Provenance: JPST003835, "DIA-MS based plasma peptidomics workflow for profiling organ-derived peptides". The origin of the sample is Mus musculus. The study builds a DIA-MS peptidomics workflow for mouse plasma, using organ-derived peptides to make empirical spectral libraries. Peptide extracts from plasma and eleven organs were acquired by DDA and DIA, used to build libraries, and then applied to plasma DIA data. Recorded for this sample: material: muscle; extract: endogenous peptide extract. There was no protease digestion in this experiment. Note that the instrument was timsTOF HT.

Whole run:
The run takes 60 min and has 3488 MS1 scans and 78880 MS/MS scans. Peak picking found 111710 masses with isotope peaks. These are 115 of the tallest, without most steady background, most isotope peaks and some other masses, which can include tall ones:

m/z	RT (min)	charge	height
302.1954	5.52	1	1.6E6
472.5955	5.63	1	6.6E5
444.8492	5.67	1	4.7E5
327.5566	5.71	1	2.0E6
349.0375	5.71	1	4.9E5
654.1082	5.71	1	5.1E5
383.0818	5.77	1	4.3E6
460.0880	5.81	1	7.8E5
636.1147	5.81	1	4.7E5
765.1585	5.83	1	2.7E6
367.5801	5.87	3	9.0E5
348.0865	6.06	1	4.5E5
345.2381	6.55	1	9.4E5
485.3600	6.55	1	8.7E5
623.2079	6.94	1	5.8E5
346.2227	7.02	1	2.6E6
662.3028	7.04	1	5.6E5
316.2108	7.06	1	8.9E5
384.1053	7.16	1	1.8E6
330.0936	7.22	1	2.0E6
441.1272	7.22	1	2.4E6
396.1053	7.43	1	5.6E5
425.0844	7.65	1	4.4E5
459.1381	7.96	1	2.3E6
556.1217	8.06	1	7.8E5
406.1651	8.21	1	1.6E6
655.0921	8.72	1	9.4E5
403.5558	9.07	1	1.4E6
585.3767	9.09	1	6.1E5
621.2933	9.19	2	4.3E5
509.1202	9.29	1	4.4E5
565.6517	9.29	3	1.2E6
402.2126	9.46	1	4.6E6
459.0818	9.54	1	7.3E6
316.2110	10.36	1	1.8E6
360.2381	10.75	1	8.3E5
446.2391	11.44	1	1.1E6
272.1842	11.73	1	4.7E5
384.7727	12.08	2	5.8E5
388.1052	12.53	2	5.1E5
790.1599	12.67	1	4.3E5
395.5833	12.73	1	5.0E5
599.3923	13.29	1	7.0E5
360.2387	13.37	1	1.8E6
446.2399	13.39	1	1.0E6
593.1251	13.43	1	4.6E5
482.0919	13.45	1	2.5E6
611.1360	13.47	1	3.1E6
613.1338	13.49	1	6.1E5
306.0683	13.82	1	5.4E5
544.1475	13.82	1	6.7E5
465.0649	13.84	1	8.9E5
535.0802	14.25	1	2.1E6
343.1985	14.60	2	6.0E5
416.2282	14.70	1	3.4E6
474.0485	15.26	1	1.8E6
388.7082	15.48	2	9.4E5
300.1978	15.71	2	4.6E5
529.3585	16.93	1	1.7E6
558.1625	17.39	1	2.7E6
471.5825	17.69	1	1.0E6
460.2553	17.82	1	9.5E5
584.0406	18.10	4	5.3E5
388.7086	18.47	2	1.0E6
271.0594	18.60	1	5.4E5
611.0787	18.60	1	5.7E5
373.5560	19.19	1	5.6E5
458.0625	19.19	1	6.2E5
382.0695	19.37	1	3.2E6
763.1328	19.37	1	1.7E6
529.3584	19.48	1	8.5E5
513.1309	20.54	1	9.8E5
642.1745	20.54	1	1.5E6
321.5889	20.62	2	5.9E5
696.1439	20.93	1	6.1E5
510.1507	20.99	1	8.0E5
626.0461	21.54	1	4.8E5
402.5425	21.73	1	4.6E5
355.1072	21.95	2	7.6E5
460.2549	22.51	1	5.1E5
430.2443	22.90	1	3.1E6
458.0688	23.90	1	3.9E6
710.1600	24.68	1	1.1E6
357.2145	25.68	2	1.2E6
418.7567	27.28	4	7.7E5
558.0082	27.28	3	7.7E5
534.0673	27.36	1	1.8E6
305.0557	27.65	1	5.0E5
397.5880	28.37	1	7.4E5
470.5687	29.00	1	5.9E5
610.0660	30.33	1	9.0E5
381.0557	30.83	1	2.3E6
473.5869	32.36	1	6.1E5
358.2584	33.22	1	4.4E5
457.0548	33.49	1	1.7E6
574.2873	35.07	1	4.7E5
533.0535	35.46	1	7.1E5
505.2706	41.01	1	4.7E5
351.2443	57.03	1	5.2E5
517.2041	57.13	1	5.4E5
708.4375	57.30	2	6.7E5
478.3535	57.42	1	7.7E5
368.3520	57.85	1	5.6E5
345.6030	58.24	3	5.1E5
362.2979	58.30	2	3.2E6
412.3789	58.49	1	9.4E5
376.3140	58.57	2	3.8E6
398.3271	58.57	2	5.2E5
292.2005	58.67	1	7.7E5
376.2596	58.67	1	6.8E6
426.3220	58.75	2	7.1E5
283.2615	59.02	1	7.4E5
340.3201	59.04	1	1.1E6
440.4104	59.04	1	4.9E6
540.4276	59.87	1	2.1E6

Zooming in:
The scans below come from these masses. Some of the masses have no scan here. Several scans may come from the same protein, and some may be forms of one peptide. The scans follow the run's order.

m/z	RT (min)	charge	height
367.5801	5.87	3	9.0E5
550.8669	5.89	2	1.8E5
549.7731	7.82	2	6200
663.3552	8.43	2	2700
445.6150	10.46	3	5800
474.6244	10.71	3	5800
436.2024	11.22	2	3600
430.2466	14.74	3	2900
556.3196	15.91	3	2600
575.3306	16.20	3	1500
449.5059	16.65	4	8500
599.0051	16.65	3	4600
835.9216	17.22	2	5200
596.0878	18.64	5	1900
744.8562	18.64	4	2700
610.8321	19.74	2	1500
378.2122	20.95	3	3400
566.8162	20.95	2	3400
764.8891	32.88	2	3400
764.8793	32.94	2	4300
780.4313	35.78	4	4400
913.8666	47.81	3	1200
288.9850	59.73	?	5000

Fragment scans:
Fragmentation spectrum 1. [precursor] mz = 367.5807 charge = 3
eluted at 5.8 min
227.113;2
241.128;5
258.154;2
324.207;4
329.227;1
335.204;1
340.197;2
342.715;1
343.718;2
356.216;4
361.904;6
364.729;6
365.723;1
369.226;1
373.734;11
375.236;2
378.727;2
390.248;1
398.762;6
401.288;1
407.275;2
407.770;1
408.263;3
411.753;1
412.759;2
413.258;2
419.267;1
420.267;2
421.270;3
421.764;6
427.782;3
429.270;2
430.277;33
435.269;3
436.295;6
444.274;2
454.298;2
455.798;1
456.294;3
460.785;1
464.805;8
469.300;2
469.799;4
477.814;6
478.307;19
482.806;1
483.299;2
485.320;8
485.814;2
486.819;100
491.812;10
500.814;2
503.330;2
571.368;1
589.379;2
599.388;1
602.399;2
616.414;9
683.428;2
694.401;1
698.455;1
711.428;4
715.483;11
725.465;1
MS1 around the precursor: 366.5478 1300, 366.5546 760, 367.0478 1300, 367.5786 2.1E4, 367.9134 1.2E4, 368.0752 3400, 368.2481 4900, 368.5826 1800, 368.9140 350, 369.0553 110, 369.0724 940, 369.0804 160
Annotation: 401.288 = y3 +RIL; 616.414 = y5 +KS; 715.483 = y6 +V; 436.295 = y7(2+) +R; 486.819 = y8(2+) +T; 485.320 = b4; 599.388 = y5-17; 698.455 = y6-17; 427.782 = y7-17(2+); 477.814 = y8-18(2+); 478.307 = y8-17(2+); 369.226 = b3-17; 420.267 = b7-17(2+); 361.904 = precursor-17(3+)
ID: KTRVKSRIL
Probability: 0.90
Close rivals: TRVKSRILK (0.10)
More than one peptide fits the precursor and some of the fragments.
From: Seminal vesicle secretory protein 5 (Svs5, P30933)

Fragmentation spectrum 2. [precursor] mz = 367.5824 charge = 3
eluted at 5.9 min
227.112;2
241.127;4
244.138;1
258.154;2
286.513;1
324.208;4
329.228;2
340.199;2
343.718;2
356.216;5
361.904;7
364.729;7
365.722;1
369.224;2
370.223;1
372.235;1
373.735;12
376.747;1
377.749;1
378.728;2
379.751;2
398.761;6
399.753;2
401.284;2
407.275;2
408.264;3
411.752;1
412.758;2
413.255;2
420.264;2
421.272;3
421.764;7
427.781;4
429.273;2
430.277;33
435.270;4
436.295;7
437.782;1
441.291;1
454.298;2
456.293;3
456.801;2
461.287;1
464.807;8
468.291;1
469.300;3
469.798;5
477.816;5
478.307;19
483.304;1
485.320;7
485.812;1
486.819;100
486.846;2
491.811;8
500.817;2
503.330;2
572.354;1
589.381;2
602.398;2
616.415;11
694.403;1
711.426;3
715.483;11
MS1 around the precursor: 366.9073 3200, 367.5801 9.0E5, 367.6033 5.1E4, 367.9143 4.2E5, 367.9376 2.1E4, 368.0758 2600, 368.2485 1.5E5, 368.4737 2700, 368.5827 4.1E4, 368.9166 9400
Same precursor as scan 1 and at about the same time. Shared peaks include that scan's b4, y3, y5, y6, y7(2+) and y8(2+).
Annotation: 401.284 = y3 +RIL; 616.415 = y5 +KS; 715.483 = y6 +V; 436.295 = y7(2+) +R; 486.819 = y8(2+) +T; 485.320 = b4; 427.781 = y7-17(2+); 477.816 = y8-18(2+); 478.307 = y8-17(2+); 369.224 = b3-17; 468.291 = b4-17; 420.264 = b7-17(2+); 361.904 = precursor-17(3+); 258.154 = TR internal; 372.235 = KSR internal
ID: KTRVKSRIL
Probability: 0.80
Close rivals: TRVKSRILK (0.15)
More than one peptide fits the precursor and some of the fragments.
From: Seminal vesicle secretory protein 5 (Svs5, P30933), if the peptide is right

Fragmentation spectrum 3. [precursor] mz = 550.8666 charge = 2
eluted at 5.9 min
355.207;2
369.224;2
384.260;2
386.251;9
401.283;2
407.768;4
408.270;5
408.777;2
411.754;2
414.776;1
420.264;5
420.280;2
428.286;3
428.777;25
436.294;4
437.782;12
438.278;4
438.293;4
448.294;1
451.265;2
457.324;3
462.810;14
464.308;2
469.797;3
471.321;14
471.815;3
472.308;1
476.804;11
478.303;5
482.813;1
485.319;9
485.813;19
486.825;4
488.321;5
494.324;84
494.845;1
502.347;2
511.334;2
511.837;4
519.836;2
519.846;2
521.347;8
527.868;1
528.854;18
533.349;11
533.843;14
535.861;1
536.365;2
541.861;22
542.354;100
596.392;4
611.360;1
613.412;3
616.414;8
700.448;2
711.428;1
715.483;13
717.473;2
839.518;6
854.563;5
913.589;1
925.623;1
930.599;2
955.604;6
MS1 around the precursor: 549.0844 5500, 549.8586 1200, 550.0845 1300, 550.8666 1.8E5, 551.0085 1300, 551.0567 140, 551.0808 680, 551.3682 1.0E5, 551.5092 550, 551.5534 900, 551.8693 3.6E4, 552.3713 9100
Same neutral mass as scan 1, in a different charge state and at about the same time. The peaks in common include scan 1's b4, y3, y5, y6, y7(2+) and y8(2+).
Annotation: 401.283 = y3 +RIL; 488.321 = y4 +S; 616.414 = y5 +K; 715.483 = y6 +V; 436.294 = y7(2+) +R; 486.825 = y8(2+) +T; 386.251 = b3 +KTR; 485.319 = b4 +V; 613.412 = b5 +K; 700.448 = b6 +S; 428.777 = b7(2+) +R; 384.260 = y3-17; 854.563 = y7-17; 955.604 = y8-17; 478.303 = y8-17(2+); 369.224 = b3-17; 596.392 = b5-17; 839.518 = b7-17; 420.264 = b7-17(2+); 476.804 = b8-17(2+); 457.324 = a4; 541.861 = precursor-18(2+); 542.354 = precursor-17(2+)
ID: KTRVKSRIL
Probability: 0.99
From: Seminal vesicle secretory protein 5 (Svs5, P30933)

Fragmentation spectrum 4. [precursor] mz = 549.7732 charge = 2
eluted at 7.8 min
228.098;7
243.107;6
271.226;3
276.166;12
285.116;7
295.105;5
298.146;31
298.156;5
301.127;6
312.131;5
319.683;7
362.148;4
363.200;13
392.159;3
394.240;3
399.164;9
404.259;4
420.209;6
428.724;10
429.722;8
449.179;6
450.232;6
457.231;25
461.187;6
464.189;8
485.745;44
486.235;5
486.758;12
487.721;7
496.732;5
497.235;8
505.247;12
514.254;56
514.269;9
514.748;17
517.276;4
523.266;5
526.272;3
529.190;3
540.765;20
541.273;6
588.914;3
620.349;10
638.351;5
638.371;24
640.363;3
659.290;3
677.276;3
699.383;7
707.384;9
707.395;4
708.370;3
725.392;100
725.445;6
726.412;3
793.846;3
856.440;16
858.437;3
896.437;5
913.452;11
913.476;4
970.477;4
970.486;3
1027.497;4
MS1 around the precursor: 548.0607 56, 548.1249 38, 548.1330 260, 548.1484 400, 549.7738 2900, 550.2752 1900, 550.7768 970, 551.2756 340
Annotation: 276.166 = y2 +TR; 404.259 = y3 +K; 638.371 = y5 +SF; 319.683 = y5(2+); 725.392 = y6 +S; 363.200 = y6(2+); 856.440 = y7 +M; 428.724 = y7(2+); 913.452 = y8 +G; 457.231 = y8(2+); 970.477 = y9 +G; 485.745 = y9(2+); 1027.497 = y10 +G; 514.254 = y10(2+); 243.107 = b4; 461.187 = b6 +MS; 620.349 = y5-18; 707.384 = y6-18; 708.370 = y6-17; 420.209 = y7-17(2+); 896.437 = y8-17; 505.247 = y10-18(2+); 677.276 = b8-18; 540.765 = precursor-18(2+); 450.232 = SSFK internal
ID: AGGGMSSFKTR
Probability: 0.99
From: Seminal vesicle secretory protein 5 (Svs5, P30933)

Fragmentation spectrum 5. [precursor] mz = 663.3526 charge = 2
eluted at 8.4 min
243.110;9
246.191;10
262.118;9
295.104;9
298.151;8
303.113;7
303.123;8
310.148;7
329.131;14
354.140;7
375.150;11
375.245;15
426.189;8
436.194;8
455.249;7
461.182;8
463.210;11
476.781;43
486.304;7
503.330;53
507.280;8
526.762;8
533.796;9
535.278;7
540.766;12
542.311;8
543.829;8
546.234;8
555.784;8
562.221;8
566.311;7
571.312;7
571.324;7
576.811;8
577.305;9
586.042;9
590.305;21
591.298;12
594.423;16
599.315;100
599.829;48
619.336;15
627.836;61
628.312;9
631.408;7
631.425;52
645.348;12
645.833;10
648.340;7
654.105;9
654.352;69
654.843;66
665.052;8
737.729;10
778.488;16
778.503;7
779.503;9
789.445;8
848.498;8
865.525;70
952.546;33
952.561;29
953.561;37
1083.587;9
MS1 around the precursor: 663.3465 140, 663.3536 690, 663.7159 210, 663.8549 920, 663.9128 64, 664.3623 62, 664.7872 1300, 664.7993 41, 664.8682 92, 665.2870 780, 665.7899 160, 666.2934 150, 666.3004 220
Relative to scan 4, the neutral mass is about 227.16 Da heavier. The peaks in common include that scan's b4 and b6. Moved by the same mass, divided by the ion's charge: that scan's y2 to 503.330 (y4 here), y3 to 631.425 (y5 here), y5 to 865.525 (y7 here), y6 to 952.561 (y8 here), y6(2+) to 476.781 (y8(2+) here).
Annotation: 503.330 = y4; 631.425 = y5 +K; 778.488 = y6 +F; 865.525 = y7 +S; 952.561 = y8 +S; 476.781 = y8(2+); 1083.587 = y9 +M; 542.311 = y9(2+); 599.315 = y11(2+) +GG; 627.836 = y12(2+) +G; 243.110 = b4; 461.182 = b6 +MS; 540.766 = b11(2+); 590.305 = b12(2+) +V; 486.304 = y4-17; 848.498 = y7-17; 533.796 = y9-17(2+); 654.352 = precursor-18(2+); 654.843 = precursor-17(2+); 303.113 = GGGM internal
ID: AGGGMSSFKTRVK
Probability: 0.99
From: Seminal vesicle secretory protein 5 (Svs5, P30933)

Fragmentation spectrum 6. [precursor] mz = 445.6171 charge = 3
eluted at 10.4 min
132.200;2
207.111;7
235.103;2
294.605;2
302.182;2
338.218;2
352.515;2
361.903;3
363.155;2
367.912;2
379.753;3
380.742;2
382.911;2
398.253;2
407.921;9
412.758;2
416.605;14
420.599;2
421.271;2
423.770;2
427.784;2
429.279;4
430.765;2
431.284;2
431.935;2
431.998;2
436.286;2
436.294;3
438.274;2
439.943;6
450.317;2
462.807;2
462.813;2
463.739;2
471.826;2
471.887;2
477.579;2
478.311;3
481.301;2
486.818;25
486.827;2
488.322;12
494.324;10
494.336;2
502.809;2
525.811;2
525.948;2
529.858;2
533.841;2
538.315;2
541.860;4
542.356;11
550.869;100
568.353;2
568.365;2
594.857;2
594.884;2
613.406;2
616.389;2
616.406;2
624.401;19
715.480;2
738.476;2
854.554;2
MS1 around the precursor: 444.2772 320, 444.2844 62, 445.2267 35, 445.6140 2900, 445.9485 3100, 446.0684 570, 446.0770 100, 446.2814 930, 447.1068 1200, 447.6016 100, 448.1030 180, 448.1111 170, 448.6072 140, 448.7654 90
Against scan 1, the neutral mass is about 234.11 Da heavier. Shared peaks include scan 1's y5, y6, y7(2+) and y8(2+).
Annotation: 488.322 = y4; 616.406 = y5 +K; 715.480 = y6 +V; 436.294 = y7(2+) +R; 486.818 = y8(2+) +T; 550.869 = y9(2+) +K; 624.401 = y10(2+) +F; 416.605 = y10(3+); 235.103 = b2 +SF; 854.554 = y7-17; 427.784 = y7-17(2+); 478.311 = y8-17(2+); 541.860 = y9-18(2+); 542.356 = y9-17(2+); 207.111 = a2; 439.943 = precursor-17(3+)
ID: SFKTRVKSRIL
Probability: 0.99
From: Seminal vesicle secretory protein 5 (Svs5, P30933)

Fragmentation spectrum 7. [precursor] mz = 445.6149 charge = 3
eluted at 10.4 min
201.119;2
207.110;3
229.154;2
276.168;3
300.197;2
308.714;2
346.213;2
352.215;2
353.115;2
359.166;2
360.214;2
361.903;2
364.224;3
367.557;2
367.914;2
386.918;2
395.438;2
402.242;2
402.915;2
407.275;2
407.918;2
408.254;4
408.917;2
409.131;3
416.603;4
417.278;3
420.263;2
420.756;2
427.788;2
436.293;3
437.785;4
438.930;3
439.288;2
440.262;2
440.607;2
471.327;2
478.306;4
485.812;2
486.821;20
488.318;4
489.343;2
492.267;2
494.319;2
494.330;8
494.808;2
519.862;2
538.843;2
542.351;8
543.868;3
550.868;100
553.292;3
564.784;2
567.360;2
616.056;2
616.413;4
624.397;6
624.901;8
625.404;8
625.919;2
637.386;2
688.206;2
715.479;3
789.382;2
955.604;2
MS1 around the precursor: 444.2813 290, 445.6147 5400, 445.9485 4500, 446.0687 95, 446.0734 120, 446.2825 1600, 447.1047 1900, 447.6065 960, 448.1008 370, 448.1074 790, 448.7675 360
The same precursor as scan 6 and at about the same time. Recurring here: that scan's y4, y5, y6, y7(2+), y8(2+), y9(2+), y10(2+) and y10(3+).
Annotation: 488.318 = y4; 616.413 = y5 +K; 308.714 = y5(2+); 715.479 = y6 +V; 436.293 = y7(2+) +R; 486.821 = y8(2+) +T; 550.868 = y9(2+) +K; 624.397 = y10(2+) +F; 416.603 = y10(3+); 360.214 = b6(2+); 300.197 = y5-17(2+); 427.788 = y7-17(2+); 955.604 = y8-17; 478.306 = y8-17(2+); 542.351 = y9-17(2+); 207.110 = a2; 276.168 = FK internal; 624.901 = y10(2+) iso1; 625.404 = y10(2+) iso2
ID: SFKTRVKSRIL
Probability: 0.99
From: Seminal vesicle secretory protein 5 (Svs5, P30933)

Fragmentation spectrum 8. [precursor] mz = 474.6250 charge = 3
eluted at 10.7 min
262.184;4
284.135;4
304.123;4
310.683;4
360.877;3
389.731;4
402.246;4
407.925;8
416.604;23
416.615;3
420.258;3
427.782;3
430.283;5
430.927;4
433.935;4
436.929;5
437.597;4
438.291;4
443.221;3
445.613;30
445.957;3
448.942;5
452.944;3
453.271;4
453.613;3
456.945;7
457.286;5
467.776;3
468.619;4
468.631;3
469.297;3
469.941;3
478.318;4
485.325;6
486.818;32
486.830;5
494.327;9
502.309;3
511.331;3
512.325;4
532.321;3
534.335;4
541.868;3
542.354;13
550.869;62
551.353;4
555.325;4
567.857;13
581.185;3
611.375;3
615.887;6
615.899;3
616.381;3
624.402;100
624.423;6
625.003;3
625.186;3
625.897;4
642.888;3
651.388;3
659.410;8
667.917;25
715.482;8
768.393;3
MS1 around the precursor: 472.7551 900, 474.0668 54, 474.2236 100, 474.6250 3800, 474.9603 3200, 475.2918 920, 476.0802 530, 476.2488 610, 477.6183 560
Against scan 6, this peptide measures about 87.02 Da heavier. Shared peaks include scan 6's y6, y8(2+), y9(2+), y10(2+) and y10(3+).
Annotation: 715.482 = y6; 486.818 = y8(2+) +TR; 550.869 = y9(2+) +K; 624.402 = y10(2+) +F; 416.604 = y10(3+); 667.917 = y11(2+) +S; 445.613 = y11(3+); 467.776 = b8(2+); 427.782 = y7-17(2+); 541.868 = y9-18(2+); 542.354 = y9-17(2+); 615.887 = y10-17(2+); 659.410 = y11-17(2+); 468.619 = precursor-18(3+)
ID: SSFKTRVKSRIL
Probability: 0.98
From: Seminal vesicle secretory protein 5 (Svs5, P30933)

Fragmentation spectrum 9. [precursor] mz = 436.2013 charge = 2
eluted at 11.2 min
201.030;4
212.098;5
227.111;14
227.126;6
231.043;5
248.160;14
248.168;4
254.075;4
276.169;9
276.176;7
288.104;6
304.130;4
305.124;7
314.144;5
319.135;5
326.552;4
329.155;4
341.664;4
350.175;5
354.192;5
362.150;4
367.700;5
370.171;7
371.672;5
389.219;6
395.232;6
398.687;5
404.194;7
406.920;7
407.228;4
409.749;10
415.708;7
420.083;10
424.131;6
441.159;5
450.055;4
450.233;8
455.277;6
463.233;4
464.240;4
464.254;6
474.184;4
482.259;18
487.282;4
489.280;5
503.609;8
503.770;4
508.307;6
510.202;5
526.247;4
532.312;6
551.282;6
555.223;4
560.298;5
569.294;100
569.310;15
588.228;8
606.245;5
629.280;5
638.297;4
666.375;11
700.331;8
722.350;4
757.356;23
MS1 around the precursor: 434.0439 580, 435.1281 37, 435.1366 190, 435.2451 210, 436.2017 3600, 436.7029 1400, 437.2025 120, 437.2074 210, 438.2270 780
Annotation: 248.160 = y2 +KT; 395.232 = y3 +F; 482.259 = y4 +S; 569.294 = y5 +S; 700.331 = y6 +M; 757.356 = y7 +G; 464.254 = y4-18; 551.282 = y5-18; 341.664 = y6-18(2+); 370.171 = y7-18(2+); 398.687 = y8-18(2+); 606.245 = b7-18; 450.233 = SSFK internal
ID: GGGMSSFKT
Probability: 0.99
From: Seminal vesicle secretory protein 5 (Svs5, P30933)

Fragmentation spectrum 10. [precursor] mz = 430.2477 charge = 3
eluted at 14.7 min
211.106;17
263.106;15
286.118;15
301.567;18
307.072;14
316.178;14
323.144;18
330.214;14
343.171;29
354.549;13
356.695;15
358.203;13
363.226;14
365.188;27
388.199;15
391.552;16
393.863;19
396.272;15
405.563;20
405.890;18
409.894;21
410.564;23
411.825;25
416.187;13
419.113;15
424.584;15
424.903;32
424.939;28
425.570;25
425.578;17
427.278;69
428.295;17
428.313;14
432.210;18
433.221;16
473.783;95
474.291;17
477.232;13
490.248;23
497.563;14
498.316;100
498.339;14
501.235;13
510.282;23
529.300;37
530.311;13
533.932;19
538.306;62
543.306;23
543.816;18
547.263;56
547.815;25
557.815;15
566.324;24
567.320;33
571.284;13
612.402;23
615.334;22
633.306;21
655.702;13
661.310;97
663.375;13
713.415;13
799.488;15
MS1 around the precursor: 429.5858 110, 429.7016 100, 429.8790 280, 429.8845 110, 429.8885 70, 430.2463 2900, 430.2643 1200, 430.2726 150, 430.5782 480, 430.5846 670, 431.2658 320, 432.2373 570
Annotation: 799.488 = y7; 473.783 = y8(2+) +F; 538.306 = y9(2+) +E; 343.171 = b3 +GRE; 490.248 = b4 +F; 547.263 = b5 +G; 661.310 = b6 +N; 557.815 = b10(2+); 427.278 = y3-17; 498.316 = y4-17; 363.226 = y6-17(2+); 529.300 = y9-18(2+); 433.221 = REF internal
ID: GREFGNLARIR
Probability: 0.99
From: Cytochrome b-c1 complex subunit 8 (Uqcrq, Q9CQ69)

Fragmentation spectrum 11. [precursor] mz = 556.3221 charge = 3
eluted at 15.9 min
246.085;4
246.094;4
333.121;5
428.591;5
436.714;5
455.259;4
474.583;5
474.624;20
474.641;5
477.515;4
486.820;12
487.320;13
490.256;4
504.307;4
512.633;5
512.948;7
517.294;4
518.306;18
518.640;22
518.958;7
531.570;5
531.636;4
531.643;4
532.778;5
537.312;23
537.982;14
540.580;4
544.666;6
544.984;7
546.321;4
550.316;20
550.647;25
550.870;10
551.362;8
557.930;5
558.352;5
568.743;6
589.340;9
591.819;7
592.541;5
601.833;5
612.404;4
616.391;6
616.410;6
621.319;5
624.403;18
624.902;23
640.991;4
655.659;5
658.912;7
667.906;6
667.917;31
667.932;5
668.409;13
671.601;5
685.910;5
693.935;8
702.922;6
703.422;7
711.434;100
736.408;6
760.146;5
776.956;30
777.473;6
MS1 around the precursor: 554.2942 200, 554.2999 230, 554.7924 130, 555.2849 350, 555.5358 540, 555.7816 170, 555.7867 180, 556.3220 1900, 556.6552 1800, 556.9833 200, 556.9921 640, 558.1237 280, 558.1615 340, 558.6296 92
Relative to scan 8, this peptide measures about 245.09 Da heavier. Shared peaks include that scan's y8(2+), y9(2+), y10(2+) and y11(2+).
Annotation: 616.410 = y5; 486.820 = y8(2+) +TRV; 550.870 = y9(2+) +K; 624.403 = y10(2+) +F; 667.917 = y11(2+) +S; 711.434 = y12(2+) +S; 474.624 = y12(3+); 776.956 = y13(2+) +M; 518.306 = y13(3+); 537.312 = y14(3+) +G; 246.094 = b3 +GGM; 333.121 = b4 +S; 658.912 = y11-18(2+); 702.922 = y12-17(2+); 550.316 = precursor-18(3+); 550.647 = precursor-17(3+); 487.320 = y8(2+) iso1; 518.640 = y13(3+) iso1; 624.902 = y10(2+) iso1; 703.422 = y12-17(2+) iso1
ID: GGMSSFKTRVKSRIL
Probability: 0.99
From: Seminal vesicle secretory protein 5 (Svs5, P30933)

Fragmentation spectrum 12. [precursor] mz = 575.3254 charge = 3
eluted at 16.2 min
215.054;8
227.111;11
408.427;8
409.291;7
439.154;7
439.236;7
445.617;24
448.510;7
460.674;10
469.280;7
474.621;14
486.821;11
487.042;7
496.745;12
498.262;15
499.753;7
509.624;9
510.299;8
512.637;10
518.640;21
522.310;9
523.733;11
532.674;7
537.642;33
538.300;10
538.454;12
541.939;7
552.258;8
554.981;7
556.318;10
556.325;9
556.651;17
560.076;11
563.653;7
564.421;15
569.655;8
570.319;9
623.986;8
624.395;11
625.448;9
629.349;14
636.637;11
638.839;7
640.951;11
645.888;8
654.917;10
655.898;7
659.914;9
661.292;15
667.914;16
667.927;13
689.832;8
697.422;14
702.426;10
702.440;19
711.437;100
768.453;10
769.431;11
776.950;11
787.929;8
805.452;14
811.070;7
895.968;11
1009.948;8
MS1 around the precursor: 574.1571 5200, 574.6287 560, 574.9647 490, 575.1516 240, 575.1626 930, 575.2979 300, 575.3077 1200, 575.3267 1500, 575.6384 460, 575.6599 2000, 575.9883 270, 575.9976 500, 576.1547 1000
Compared with scan 11, this peptide measures about 57.01 Da heavier. The peaks in common include that scan's y8(2+), y10(2+), y11(2+), y12(2+) and y13(2+). Shifted by that mass, divided by the ion's charge: scan 11's y14(3+) to 556.318 (y15(3+) here).
Annotation: 486.821 = y8(2+); 624.395 = y10(2+) +FK; 667.914 = y11(2+) +S; 711.437 = y12(2+) +S; 776.950 = y13(2+) +M; 805.452 = y14(2+) +G; 556.318 = y15(3+) +G; 702.426 = y12-18(2+); 768.453 = y13-17(2+); 787.929 = b15-18(2+); 569.655 = precursor-17(3+); 556.651 = y15(3+) iso1
ID: GGGMSSFKTRVKSRIL
Probability: 0.90
From: Seminal vesicle secretory protein 5 (Svs5, P30933)

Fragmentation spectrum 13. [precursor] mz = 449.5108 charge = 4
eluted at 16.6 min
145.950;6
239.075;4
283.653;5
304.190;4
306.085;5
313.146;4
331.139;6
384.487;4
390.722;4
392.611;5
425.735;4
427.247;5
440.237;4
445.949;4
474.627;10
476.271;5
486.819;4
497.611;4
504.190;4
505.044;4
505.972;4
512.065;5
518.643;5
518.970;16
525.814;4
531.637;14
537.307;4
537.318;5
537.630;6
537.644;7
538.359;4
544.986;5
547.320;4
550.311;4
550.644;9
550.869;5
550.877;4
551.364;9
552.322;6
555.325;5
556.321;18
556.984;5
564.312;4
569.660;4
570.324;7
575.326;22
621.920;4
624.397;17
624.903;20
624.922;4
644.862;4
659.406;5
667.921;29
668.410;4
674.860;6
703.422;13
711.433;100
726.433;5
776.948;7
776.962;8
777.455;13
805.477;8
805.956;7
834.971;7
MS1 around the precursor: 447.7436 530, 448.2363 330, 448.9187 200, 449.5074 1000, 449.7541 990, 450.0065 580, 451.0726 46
Compared with scan 12, the neutral mass is about 71.06 Da heavier. Recurring here: that scan's y8(2+), y10(2+), y11(2+), y12(2+), y13(2+) and y15(3+).
Annotation: 486.819 = y8(2+); 550.869 = y9(2+) +K; 624.397 = y10(2+) +F; 667.921 = y11(2+) +S; 711.433 = y12(2+) +S; 474.627 = y12(3+); 776.948 = y13(2+) +M; 805.477 = y14(2+) +G; 537.307 = y14(3+); 556.321 = y15(3+) +G; 575.326 = y16(3+) +G; 659.406 = y11-17(2+); 537.644 = y14(3+) iso1; 624.903 = y10(2+) iso1
ID: AGGGMSSFKTRVKSRIL
Probability: 0.90
From: Seminal vesicle secretory protein 5 (Svs5, P30933)

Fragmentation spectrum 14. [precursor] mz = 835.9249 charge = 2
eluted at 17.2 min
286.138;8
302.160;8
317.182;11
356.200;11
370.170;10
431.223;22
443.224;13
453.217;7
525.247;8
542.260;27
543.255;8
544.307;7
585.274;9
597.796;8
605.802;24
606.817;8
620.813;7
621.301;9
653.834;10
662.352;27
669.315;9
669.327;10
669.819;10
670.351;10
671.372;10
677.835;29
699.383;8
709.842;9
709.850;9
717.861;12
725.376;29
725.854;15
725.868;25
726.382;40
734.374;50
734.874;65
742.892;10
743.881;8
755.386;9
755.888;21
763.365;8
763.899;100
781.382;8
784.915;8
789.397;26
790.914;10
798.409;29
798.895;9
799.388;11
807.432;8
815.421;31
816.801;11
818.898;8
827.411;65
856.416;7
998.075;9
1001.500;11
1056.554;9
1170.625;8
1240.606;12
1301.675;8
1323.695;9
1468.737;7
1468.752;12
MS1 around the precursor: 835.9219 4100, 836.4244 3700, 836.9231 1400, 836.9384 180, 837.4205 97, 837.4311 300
Annotation: 317.182 = y3 +LQG; 431.223 = y4 +N; 544.307 = y5 +L; 815.421 = y8 +PSS; 1001.500 = y10 +EG; 1301.675 = y13 +TAK; 763.899 = y15(2+) +PQ; 370.170 = b4; 542.260 = b6 +TA; 670.351 = b7 +K; 799.388 = b8 +E; 856.416 = b9 +G; 1240.606 = b13; 620.813 = b13(2+); 677.835 = b14(2+) +N; 734.374 = b15(2+) +L; 798.409 = b16(2+) +Q; 755.386 = y15-17(2+); 798.895 = y16-17(2+); 453.217 = b5-18; 781.382 = b8-18; 669.315 = b14-17(2+); 725.376 = b15-18(2+); 725.868 = b15-17(2+); 789.397 = b16-18(2+); 827.411 = precursor-17(2+); 669.819 = b14-17(2+) iso1; 734.874 = b15(2+) iso1
ID: GSPQTAKEGPSSLNLQG
Probability: 0.99
From: Clustered mitochondria protein homolog (Cluh, Q5SW19)

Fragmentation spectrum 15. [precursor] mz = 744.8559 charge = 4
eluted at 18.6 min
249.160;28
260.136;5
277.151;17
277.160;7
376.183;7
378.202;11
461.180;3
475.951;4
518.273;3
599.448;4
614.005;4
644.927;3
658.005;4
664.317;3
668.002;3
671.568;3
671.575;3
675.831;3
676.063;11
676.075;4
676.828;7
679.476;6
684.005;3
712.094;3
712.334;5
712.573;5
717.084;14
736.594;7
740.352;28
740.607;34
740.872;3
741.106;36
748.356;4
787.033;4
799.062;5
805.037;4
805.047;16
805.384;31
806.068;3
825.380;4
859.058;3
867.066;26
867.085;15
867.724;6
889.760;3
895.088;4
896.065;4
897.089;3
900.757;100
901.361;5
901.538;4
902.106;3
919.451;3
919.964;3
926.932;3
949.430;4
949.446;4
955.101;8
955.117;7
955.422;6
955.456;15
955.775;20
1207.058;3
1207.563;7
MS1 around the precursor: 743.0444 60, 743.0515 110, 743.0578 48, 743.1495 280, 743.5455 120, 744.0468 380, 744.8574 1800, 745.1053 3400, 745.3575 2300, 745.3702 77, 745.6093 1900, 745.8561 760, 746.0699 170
Annotation: 376.183 = y3 +NDK; 919.451 = y15(2+); 1207.058 = y20(2+); 805.047 = y20(3+); 867.066 = y21(3+) +W; 900.757 = y22(3+) +T; 955.101 = y23(3+) +Y; 277.151 = b2 +IY; 378.202 = b3 +T; 249.160 = a2; 740.352 = precursor-18(4+); 740.607 = precursor-17(4+); 805.384 = y20(3+) iso1; 1207.563 = y20(2+) iso1
ID: IYTWGNQEFEQSKRKNPAMYENDK
Probability: 0.90
From: Cytochrome b-c1 complex subunit 8 (Uqcrq, Q9CQ69)

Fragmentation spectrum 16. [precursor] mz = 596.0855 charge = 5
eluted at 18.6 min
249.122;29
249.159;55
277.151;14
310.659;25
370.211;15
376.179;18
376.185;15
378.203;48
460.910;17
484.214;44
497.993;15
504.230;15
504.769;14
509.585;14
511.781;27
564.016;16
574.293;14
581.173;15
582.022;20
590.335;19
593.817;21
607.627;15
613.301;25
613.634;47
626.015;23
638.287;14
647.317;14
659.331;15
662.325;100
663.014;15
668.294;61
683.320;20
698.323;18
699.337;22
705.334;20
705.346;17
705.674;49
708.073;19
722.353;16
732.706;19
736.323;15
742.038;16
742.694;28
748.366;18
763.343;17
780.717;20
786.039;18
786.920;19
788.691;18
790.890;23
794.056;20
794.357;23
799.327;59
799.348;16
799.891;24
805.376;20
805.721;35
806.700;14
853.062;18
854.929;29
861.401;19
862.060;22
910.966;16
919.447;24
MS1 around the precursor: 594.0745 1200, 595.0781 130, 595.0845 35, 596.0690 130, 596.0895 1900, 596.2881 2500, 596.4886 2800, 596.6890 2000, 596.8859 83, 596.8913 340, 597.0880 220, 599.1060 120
Same neutral mass as scan 15, at another charge and at about the same time. Recurring here: that scan's b2, b3, y3 and y15(2+).
Annotation: 376.185 = y3 +NDK; 668.294 = y5 +YE; 799.327 = y6 +M; 484.214 = y8(2+) +PA; 683.320 = y11(2+) +RKN; 790.890 = y13(2+) +SK; 854.929 = y14(2+) +Q; 919.447 = y15(2+) +E; 613.301 = y15(3+); 662.325 = y16(3+) +F; 705.334 = y17(3+) +E; 786.039 = y19(3+) +NQ; 277.151 = b2 +IY; 378.203 = b3 +T; 249.159 = a2; 613.634 = y15(3+) iso1; 705.674 = y17(3+) iso1
ID: IYTWGNQEFEQSKRKNPAMYENDK
Probability: 0.99
From: Cytochrome b-c1 complex subunit 8 (Uqcrq, Q9CQ69)

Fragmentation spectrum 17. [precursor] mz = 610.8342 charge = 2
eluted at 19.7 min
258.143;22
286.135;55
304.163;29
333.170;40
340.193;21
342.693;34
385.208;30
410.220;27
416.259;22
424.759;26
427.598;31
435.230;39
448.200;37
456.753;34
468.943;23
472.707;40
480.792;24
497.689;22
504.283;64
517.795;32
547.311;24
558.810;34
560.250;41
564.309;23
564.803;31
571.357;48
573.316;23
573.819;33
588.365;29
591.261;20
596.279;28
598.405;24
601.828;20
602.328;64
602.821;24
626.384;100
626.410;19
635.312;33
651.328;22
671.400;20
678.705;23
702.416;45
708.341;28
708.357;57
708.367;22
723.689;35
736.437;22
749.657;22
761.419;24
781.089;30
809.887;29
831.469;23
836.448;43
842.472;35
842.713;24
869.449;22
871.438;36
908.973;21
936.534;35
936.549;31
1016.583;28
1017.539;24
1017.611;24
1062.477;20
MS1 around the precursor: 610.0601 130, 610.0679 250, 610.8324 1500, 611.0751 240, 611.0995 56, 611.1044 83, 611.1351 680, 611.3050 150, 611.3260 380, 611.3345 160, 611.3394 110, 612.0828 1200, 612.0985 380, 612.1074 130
Annotation: 448.200 = y4; 708.357 = y6 +IF; 836.448 = y7 +K; 517.795 = y9(2+) +VV; 286.135 = b3 +GEV; 385.208 = b4 +V; 626.384 = b6 +KI; 1016.583 = b9 +FDK; 573.316 = b10(2+) +E; 410.220 = y7-17(2+); 564.309 = b10-18(2+); 564.803 = b10-17(2+); 258.143 = a3; 601.828 = precursor-18(2+); 602.328 = precursor-17(2+); 504.283 = KIFD internal
ID: GEVVKIFDKEG
Probability: 0.99
From: UMP-CMP kinase (Cmpk1, Q9DBP5)

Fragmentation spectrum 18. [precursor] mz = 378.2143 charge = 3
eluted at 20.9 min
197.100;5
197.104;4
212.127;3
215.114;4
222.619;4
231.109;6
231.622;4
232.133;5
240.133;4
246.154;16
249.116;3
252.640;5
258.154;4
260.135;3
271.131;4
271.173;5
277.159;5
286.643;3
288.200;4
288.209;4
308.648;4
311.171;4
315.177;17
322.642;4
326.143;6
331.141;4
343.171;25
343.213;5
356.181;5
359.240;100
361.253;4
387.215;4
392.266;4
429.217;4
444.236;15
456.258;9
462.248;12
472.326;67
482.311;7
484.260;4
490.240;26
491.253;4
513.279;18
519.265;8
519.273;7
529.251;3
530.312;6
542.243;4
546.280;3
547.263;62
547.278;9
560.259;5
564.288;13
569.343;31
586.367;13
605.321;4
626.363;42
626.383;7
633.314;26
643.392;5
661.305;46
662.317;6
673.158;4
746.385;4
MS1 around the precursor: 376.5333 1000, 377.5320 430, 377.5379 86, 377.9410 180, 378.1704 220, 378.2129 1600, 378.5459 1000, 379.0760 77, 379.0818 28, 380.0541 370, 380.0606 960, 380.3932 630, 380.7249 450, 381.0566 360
Relative to scan 10, the neutral mass is about 156.10 Da lighter. Recurring here: scan 10's b3, b4, b5 and b6. Shifted by that mass: scan 10's y7 to 643.392 (y6 here).
Annotation: 288.200 = y2 +RI; 359.240 = y3 +A; 472.326 = y4 +L; 586.367 = y5 +N; 643.392 = y6 +G; 343.171 = b3 +GRE; 490.240 = b4 +F; 547.263 = b5 +G; 661.305 = b6 +N; 271.173 = y2-17; 569.343 = y5-17; 626.363 = y6-17; 387.215 = y7-17(2+); 197.104 = b2-17; 326.143 = b3-17; 529.251 = b5-18; 322.642 = b6-17(2+); 315.177 = a3; 462.248 = a4; 519.265 = a5; 633.314 = a6
ID: GREFGNLARI
Probability: 0.95
From: Cytochrome b-c1 complex subunit 8 (Uqcrq, Q9CQ69)

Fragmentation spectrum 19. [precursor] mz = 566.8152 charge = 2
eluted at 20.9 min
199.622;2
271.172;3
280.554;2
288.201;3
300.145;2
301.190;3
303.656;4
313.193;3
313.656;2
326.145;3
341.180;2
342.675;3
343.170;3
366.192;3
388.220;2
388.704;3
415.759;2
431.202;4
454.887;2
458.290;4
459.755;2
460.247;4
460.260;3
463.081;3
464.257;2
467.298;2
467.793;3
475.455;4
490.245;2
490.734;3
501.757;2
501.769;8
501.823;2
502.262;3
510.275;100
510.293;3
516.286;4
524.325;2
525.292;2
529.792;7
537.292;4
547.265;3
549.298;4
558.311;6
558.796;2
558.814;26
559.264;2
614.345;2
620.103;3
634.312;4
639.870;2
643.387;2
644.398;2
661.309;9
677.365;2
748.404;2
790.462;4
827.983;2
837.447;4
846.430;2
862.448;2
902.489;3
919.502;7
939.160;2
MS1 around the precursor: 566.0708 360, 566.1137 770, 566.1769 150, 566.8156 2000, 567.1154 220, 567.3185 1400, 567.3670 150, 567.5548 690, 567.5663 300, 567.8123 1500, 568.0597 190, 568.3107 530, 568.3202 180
The same neutral mass as scan 18, in a different charge state and at about the same time. The peaks in common include that scan's b3, b4, b5, b6, y2 and y6.
Annotation: 288.201 = y2 +RI; 643.387 = y6; 790.462 = y7 +F; 919.502 = y8 +E; 460.260 = y8(2+); 343.170 = b3 +GRE; 490.245 = b4 +F; 547.265 = b5 +G; 661.309 = b6 +N; 271.172 = y2-17; 902.489 = y8-17; 529.792 = y9-17(2+); 326.145 = b3-17; 558.311 = precursor-17(2+)
ID: GREFGNLARI
Probability: 0.90
From: Cytochrome b-c1 complex subunit 8 (Uqcrq, Q9CQ69)

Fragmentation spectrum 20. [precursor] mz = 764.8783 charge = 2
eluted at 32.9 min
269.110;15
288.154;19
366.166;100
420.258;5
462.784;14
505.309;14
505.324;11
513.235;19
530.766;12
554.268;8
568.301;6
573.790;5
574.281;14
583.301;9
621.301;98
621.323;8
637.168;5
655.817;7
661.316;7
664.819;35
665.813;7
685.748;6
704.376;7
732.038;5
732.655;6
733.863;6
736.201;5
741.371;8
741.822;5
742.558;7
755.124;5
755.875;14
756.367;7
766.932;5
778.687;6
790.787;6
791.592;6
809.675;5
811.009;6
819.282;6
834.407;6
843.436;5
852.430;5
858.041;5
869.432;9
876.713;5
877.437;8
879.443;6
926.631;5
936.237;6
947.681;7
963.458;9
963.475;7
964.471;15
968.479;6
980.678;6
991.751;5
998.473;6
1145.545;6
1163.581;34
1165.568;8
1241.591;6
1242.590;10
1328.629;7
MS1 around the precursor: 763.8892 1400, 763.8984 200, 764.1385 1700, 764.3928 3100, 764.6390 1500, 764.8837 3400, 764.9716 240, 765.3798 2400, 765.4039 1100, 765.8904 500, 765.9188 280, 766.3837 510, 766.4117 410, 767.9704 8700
Annotation: 269.110 = y2 +SY; 366.166 = y3 +P; 513.235 = y4 +F; 1241.591 = y10; 621.301 = y10(2+); 1328.629 = y11 +S; 664.819 = y11(2+); 288.154 = b3 +SLS; 661.316 = b6 +PFE; 1163.581 = b10; 655.817 = y11-18(2+); 573.790 = b10-17(2+); 665.813 = b12-17(2+); 755.875 = precursor-18(2+); 756.367 = precursor-17(2+)
ID: SLSPFEQRAFPSY
Probability: 0.99
From: Cytochrome b-c1 complex subunit 8 (Uqcrq, Q9CQ69)

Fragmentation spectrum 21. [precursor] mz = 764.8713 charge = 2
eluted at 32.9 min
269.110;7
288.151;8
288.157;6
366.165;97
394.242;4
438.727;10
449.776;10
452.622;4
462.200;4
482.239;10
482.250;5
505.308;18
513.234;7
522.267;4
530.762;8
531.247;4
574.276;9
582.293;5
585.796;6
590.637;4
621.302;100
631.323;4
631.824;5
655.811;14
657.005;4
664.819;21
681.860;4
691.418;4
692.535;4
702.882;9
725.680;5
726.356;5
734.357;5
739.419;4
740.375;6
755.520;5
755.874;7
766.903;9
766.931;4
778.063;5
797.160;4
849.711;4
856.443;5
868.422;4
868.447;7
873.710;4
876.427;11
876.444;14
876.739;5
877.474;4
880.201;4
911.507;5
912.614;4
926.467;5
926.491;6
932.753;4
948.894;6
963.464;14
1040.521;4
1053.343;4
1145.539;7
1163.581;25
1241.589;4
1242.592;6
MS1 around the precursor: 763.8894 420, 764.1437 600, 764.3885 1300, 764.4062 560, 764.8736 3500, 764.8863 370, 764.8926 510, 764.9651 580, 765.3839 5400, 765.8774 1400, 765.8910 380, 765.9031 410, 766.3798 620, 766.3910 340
The same precursor as scan 20 and at about the same time. The peaks in common include scan 20's b3, b10, y2, y3, y4, y10, y10(2+) and y11(2+).
Annotation: 269.110 = y2 +SY; 366.165 = y3 +P; 513.234 = y4 +F; 740.375 = y6 +RA; 868.422 = y7 +Q; 1241.589 = y10 +PFE; 621.302 = y10(2+); 664.819 = y11(2+) +S; 288.157 = b3 +SLS; 1163.581 = b10; 582.293 = b10(2+); 655.811 = y11-18(2+); 755.874 = precursor-18(2+); 1242.592 = y10 iso1
ID: SLSPFEQRAFPSY
Probability: 0.99
From: Cytochrome b-c1 complex subunit 8 (Uqcrq, Q9CQ69)

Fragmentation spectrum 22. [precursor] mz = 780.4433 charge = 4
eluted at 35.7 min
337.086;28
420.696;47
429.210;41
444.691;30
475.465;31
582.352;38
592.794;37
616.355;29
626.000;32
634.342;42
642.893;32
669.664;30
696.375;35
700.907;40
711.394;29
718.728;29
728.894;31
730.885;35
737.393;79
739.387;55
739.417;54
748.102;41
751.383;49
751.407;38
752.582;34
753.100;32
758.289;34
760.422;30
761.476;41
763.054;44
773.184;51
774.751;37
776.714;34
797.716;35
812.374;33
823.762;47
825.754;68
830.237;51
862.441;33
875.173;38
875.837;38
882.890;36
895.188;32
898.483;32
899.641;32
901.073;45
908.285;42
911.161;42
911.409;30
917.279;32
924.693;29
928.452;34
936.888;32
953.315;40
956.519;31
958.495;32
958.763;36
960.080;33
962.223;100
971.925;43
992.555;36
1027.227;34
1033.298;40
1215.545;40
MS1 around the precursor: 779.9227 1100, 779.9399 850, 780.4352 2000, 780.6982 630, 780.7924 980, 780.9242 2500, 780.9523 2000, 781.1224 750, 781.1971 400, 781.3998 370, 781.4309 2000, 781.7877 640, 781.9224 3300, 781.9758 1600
Annotation: none made
ID: unknown

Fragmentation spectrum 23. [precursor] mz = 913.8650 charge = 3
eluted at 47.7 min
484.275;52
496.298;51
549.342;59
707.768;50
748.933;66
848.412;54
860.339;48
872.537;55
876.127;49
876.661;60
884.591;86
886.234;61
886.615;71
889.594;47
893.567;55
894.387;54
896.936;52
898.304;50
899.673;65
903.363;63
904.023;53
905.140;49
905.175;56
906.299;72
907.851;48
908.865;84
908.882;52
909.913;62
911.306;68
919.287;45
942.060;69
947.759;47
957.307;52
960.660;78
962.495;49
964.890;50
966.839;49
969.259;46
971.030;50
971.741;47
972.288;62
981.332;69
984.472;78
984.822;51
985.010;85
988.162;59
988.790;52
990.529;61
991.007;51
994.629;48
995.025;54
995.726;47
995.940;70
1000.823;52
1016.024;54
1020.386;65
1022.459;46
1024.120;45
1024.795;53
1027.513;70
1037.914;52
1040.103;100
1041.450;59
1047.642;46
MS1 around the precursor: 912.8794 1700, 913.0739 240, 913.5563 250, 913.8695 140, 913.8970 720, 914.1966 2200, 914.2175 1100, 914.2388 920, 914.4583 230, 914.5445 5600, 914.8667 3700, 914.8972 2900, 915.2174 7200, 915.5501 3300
Annotation: none made
ID: no confident match

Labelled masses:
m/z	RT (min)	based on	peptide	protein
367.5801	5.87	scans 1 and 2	KTRVKSRIL	Svs5
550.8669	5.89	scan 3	KTRVKSRIL	Svs5
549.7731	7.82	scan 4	AGGGMSSFKTR	Svs5
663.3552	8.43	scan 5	AGGGMSSFKTRVK	Svs5
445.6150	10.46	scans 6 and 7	SFKTRVKSRIL	Svs5
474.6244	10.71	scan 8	SSFKTRVKSRIL	Svs5
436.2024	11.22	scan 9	GGGMSSFKT	Svs5
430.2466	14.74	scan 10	GREFGNLARIR	Uqcrq
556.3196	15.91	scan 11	GGMSSFKTRVKSRIL	Svs5
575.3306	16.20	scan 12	GGGMSSFKTRVKSRIL	Svs5
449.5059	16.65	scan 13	AGGGMSSFKTRVKSRIL	Svs5
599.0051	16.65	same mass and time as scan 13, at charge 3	AGGGMSSFKTRVKSRIL	Svs5
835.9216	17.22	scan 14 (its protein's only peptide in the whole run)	GSPQTAKEGPSSLNLQG	Cluh (rests on one peptide)
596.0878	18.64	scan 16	IYTWGNQEFEQSKRKNPAMYENDK	Uqcrq
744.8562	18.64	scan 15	IYTWGNQEFEQSKRKNPAMYENDK	Uqcrq
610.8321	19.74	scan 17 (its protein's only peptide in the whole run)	GEVVKIFDKEG	Cmpk1 (rests on one peptide)
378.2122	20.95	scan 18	GREFGNLARI	Uqcrq
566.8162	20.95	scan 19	GREFGNLARI	Uqcrq
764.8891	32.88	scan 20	SLSPFEQRAFPSY	Uqcrq
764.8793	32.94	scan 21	SLSPFEQRAFPSY	Uqcrq
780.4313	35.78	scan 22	not assigned	-
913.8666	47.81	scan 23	not assigned	-
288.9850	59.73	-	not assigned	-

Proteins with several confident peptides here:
- Scans 1, 3, 4, 5, 6, 7, 8, 9, 11, 12 and 13: 9 peptides of Seminal vesicle secretory protein 5 (Svs5, P30933). These scans cover residues 105-121 of its 122 residues. Scan 2 may belong here too.
- Scans 10, 15, 16, 18, 19, 20 and 21: 4 peptides of Cytochrome b-c1 complex subunit 8 (Uqcrq, Q9CQ69). These scans cover residues 2-12, 18-30 and 59-82 of its 82 residues.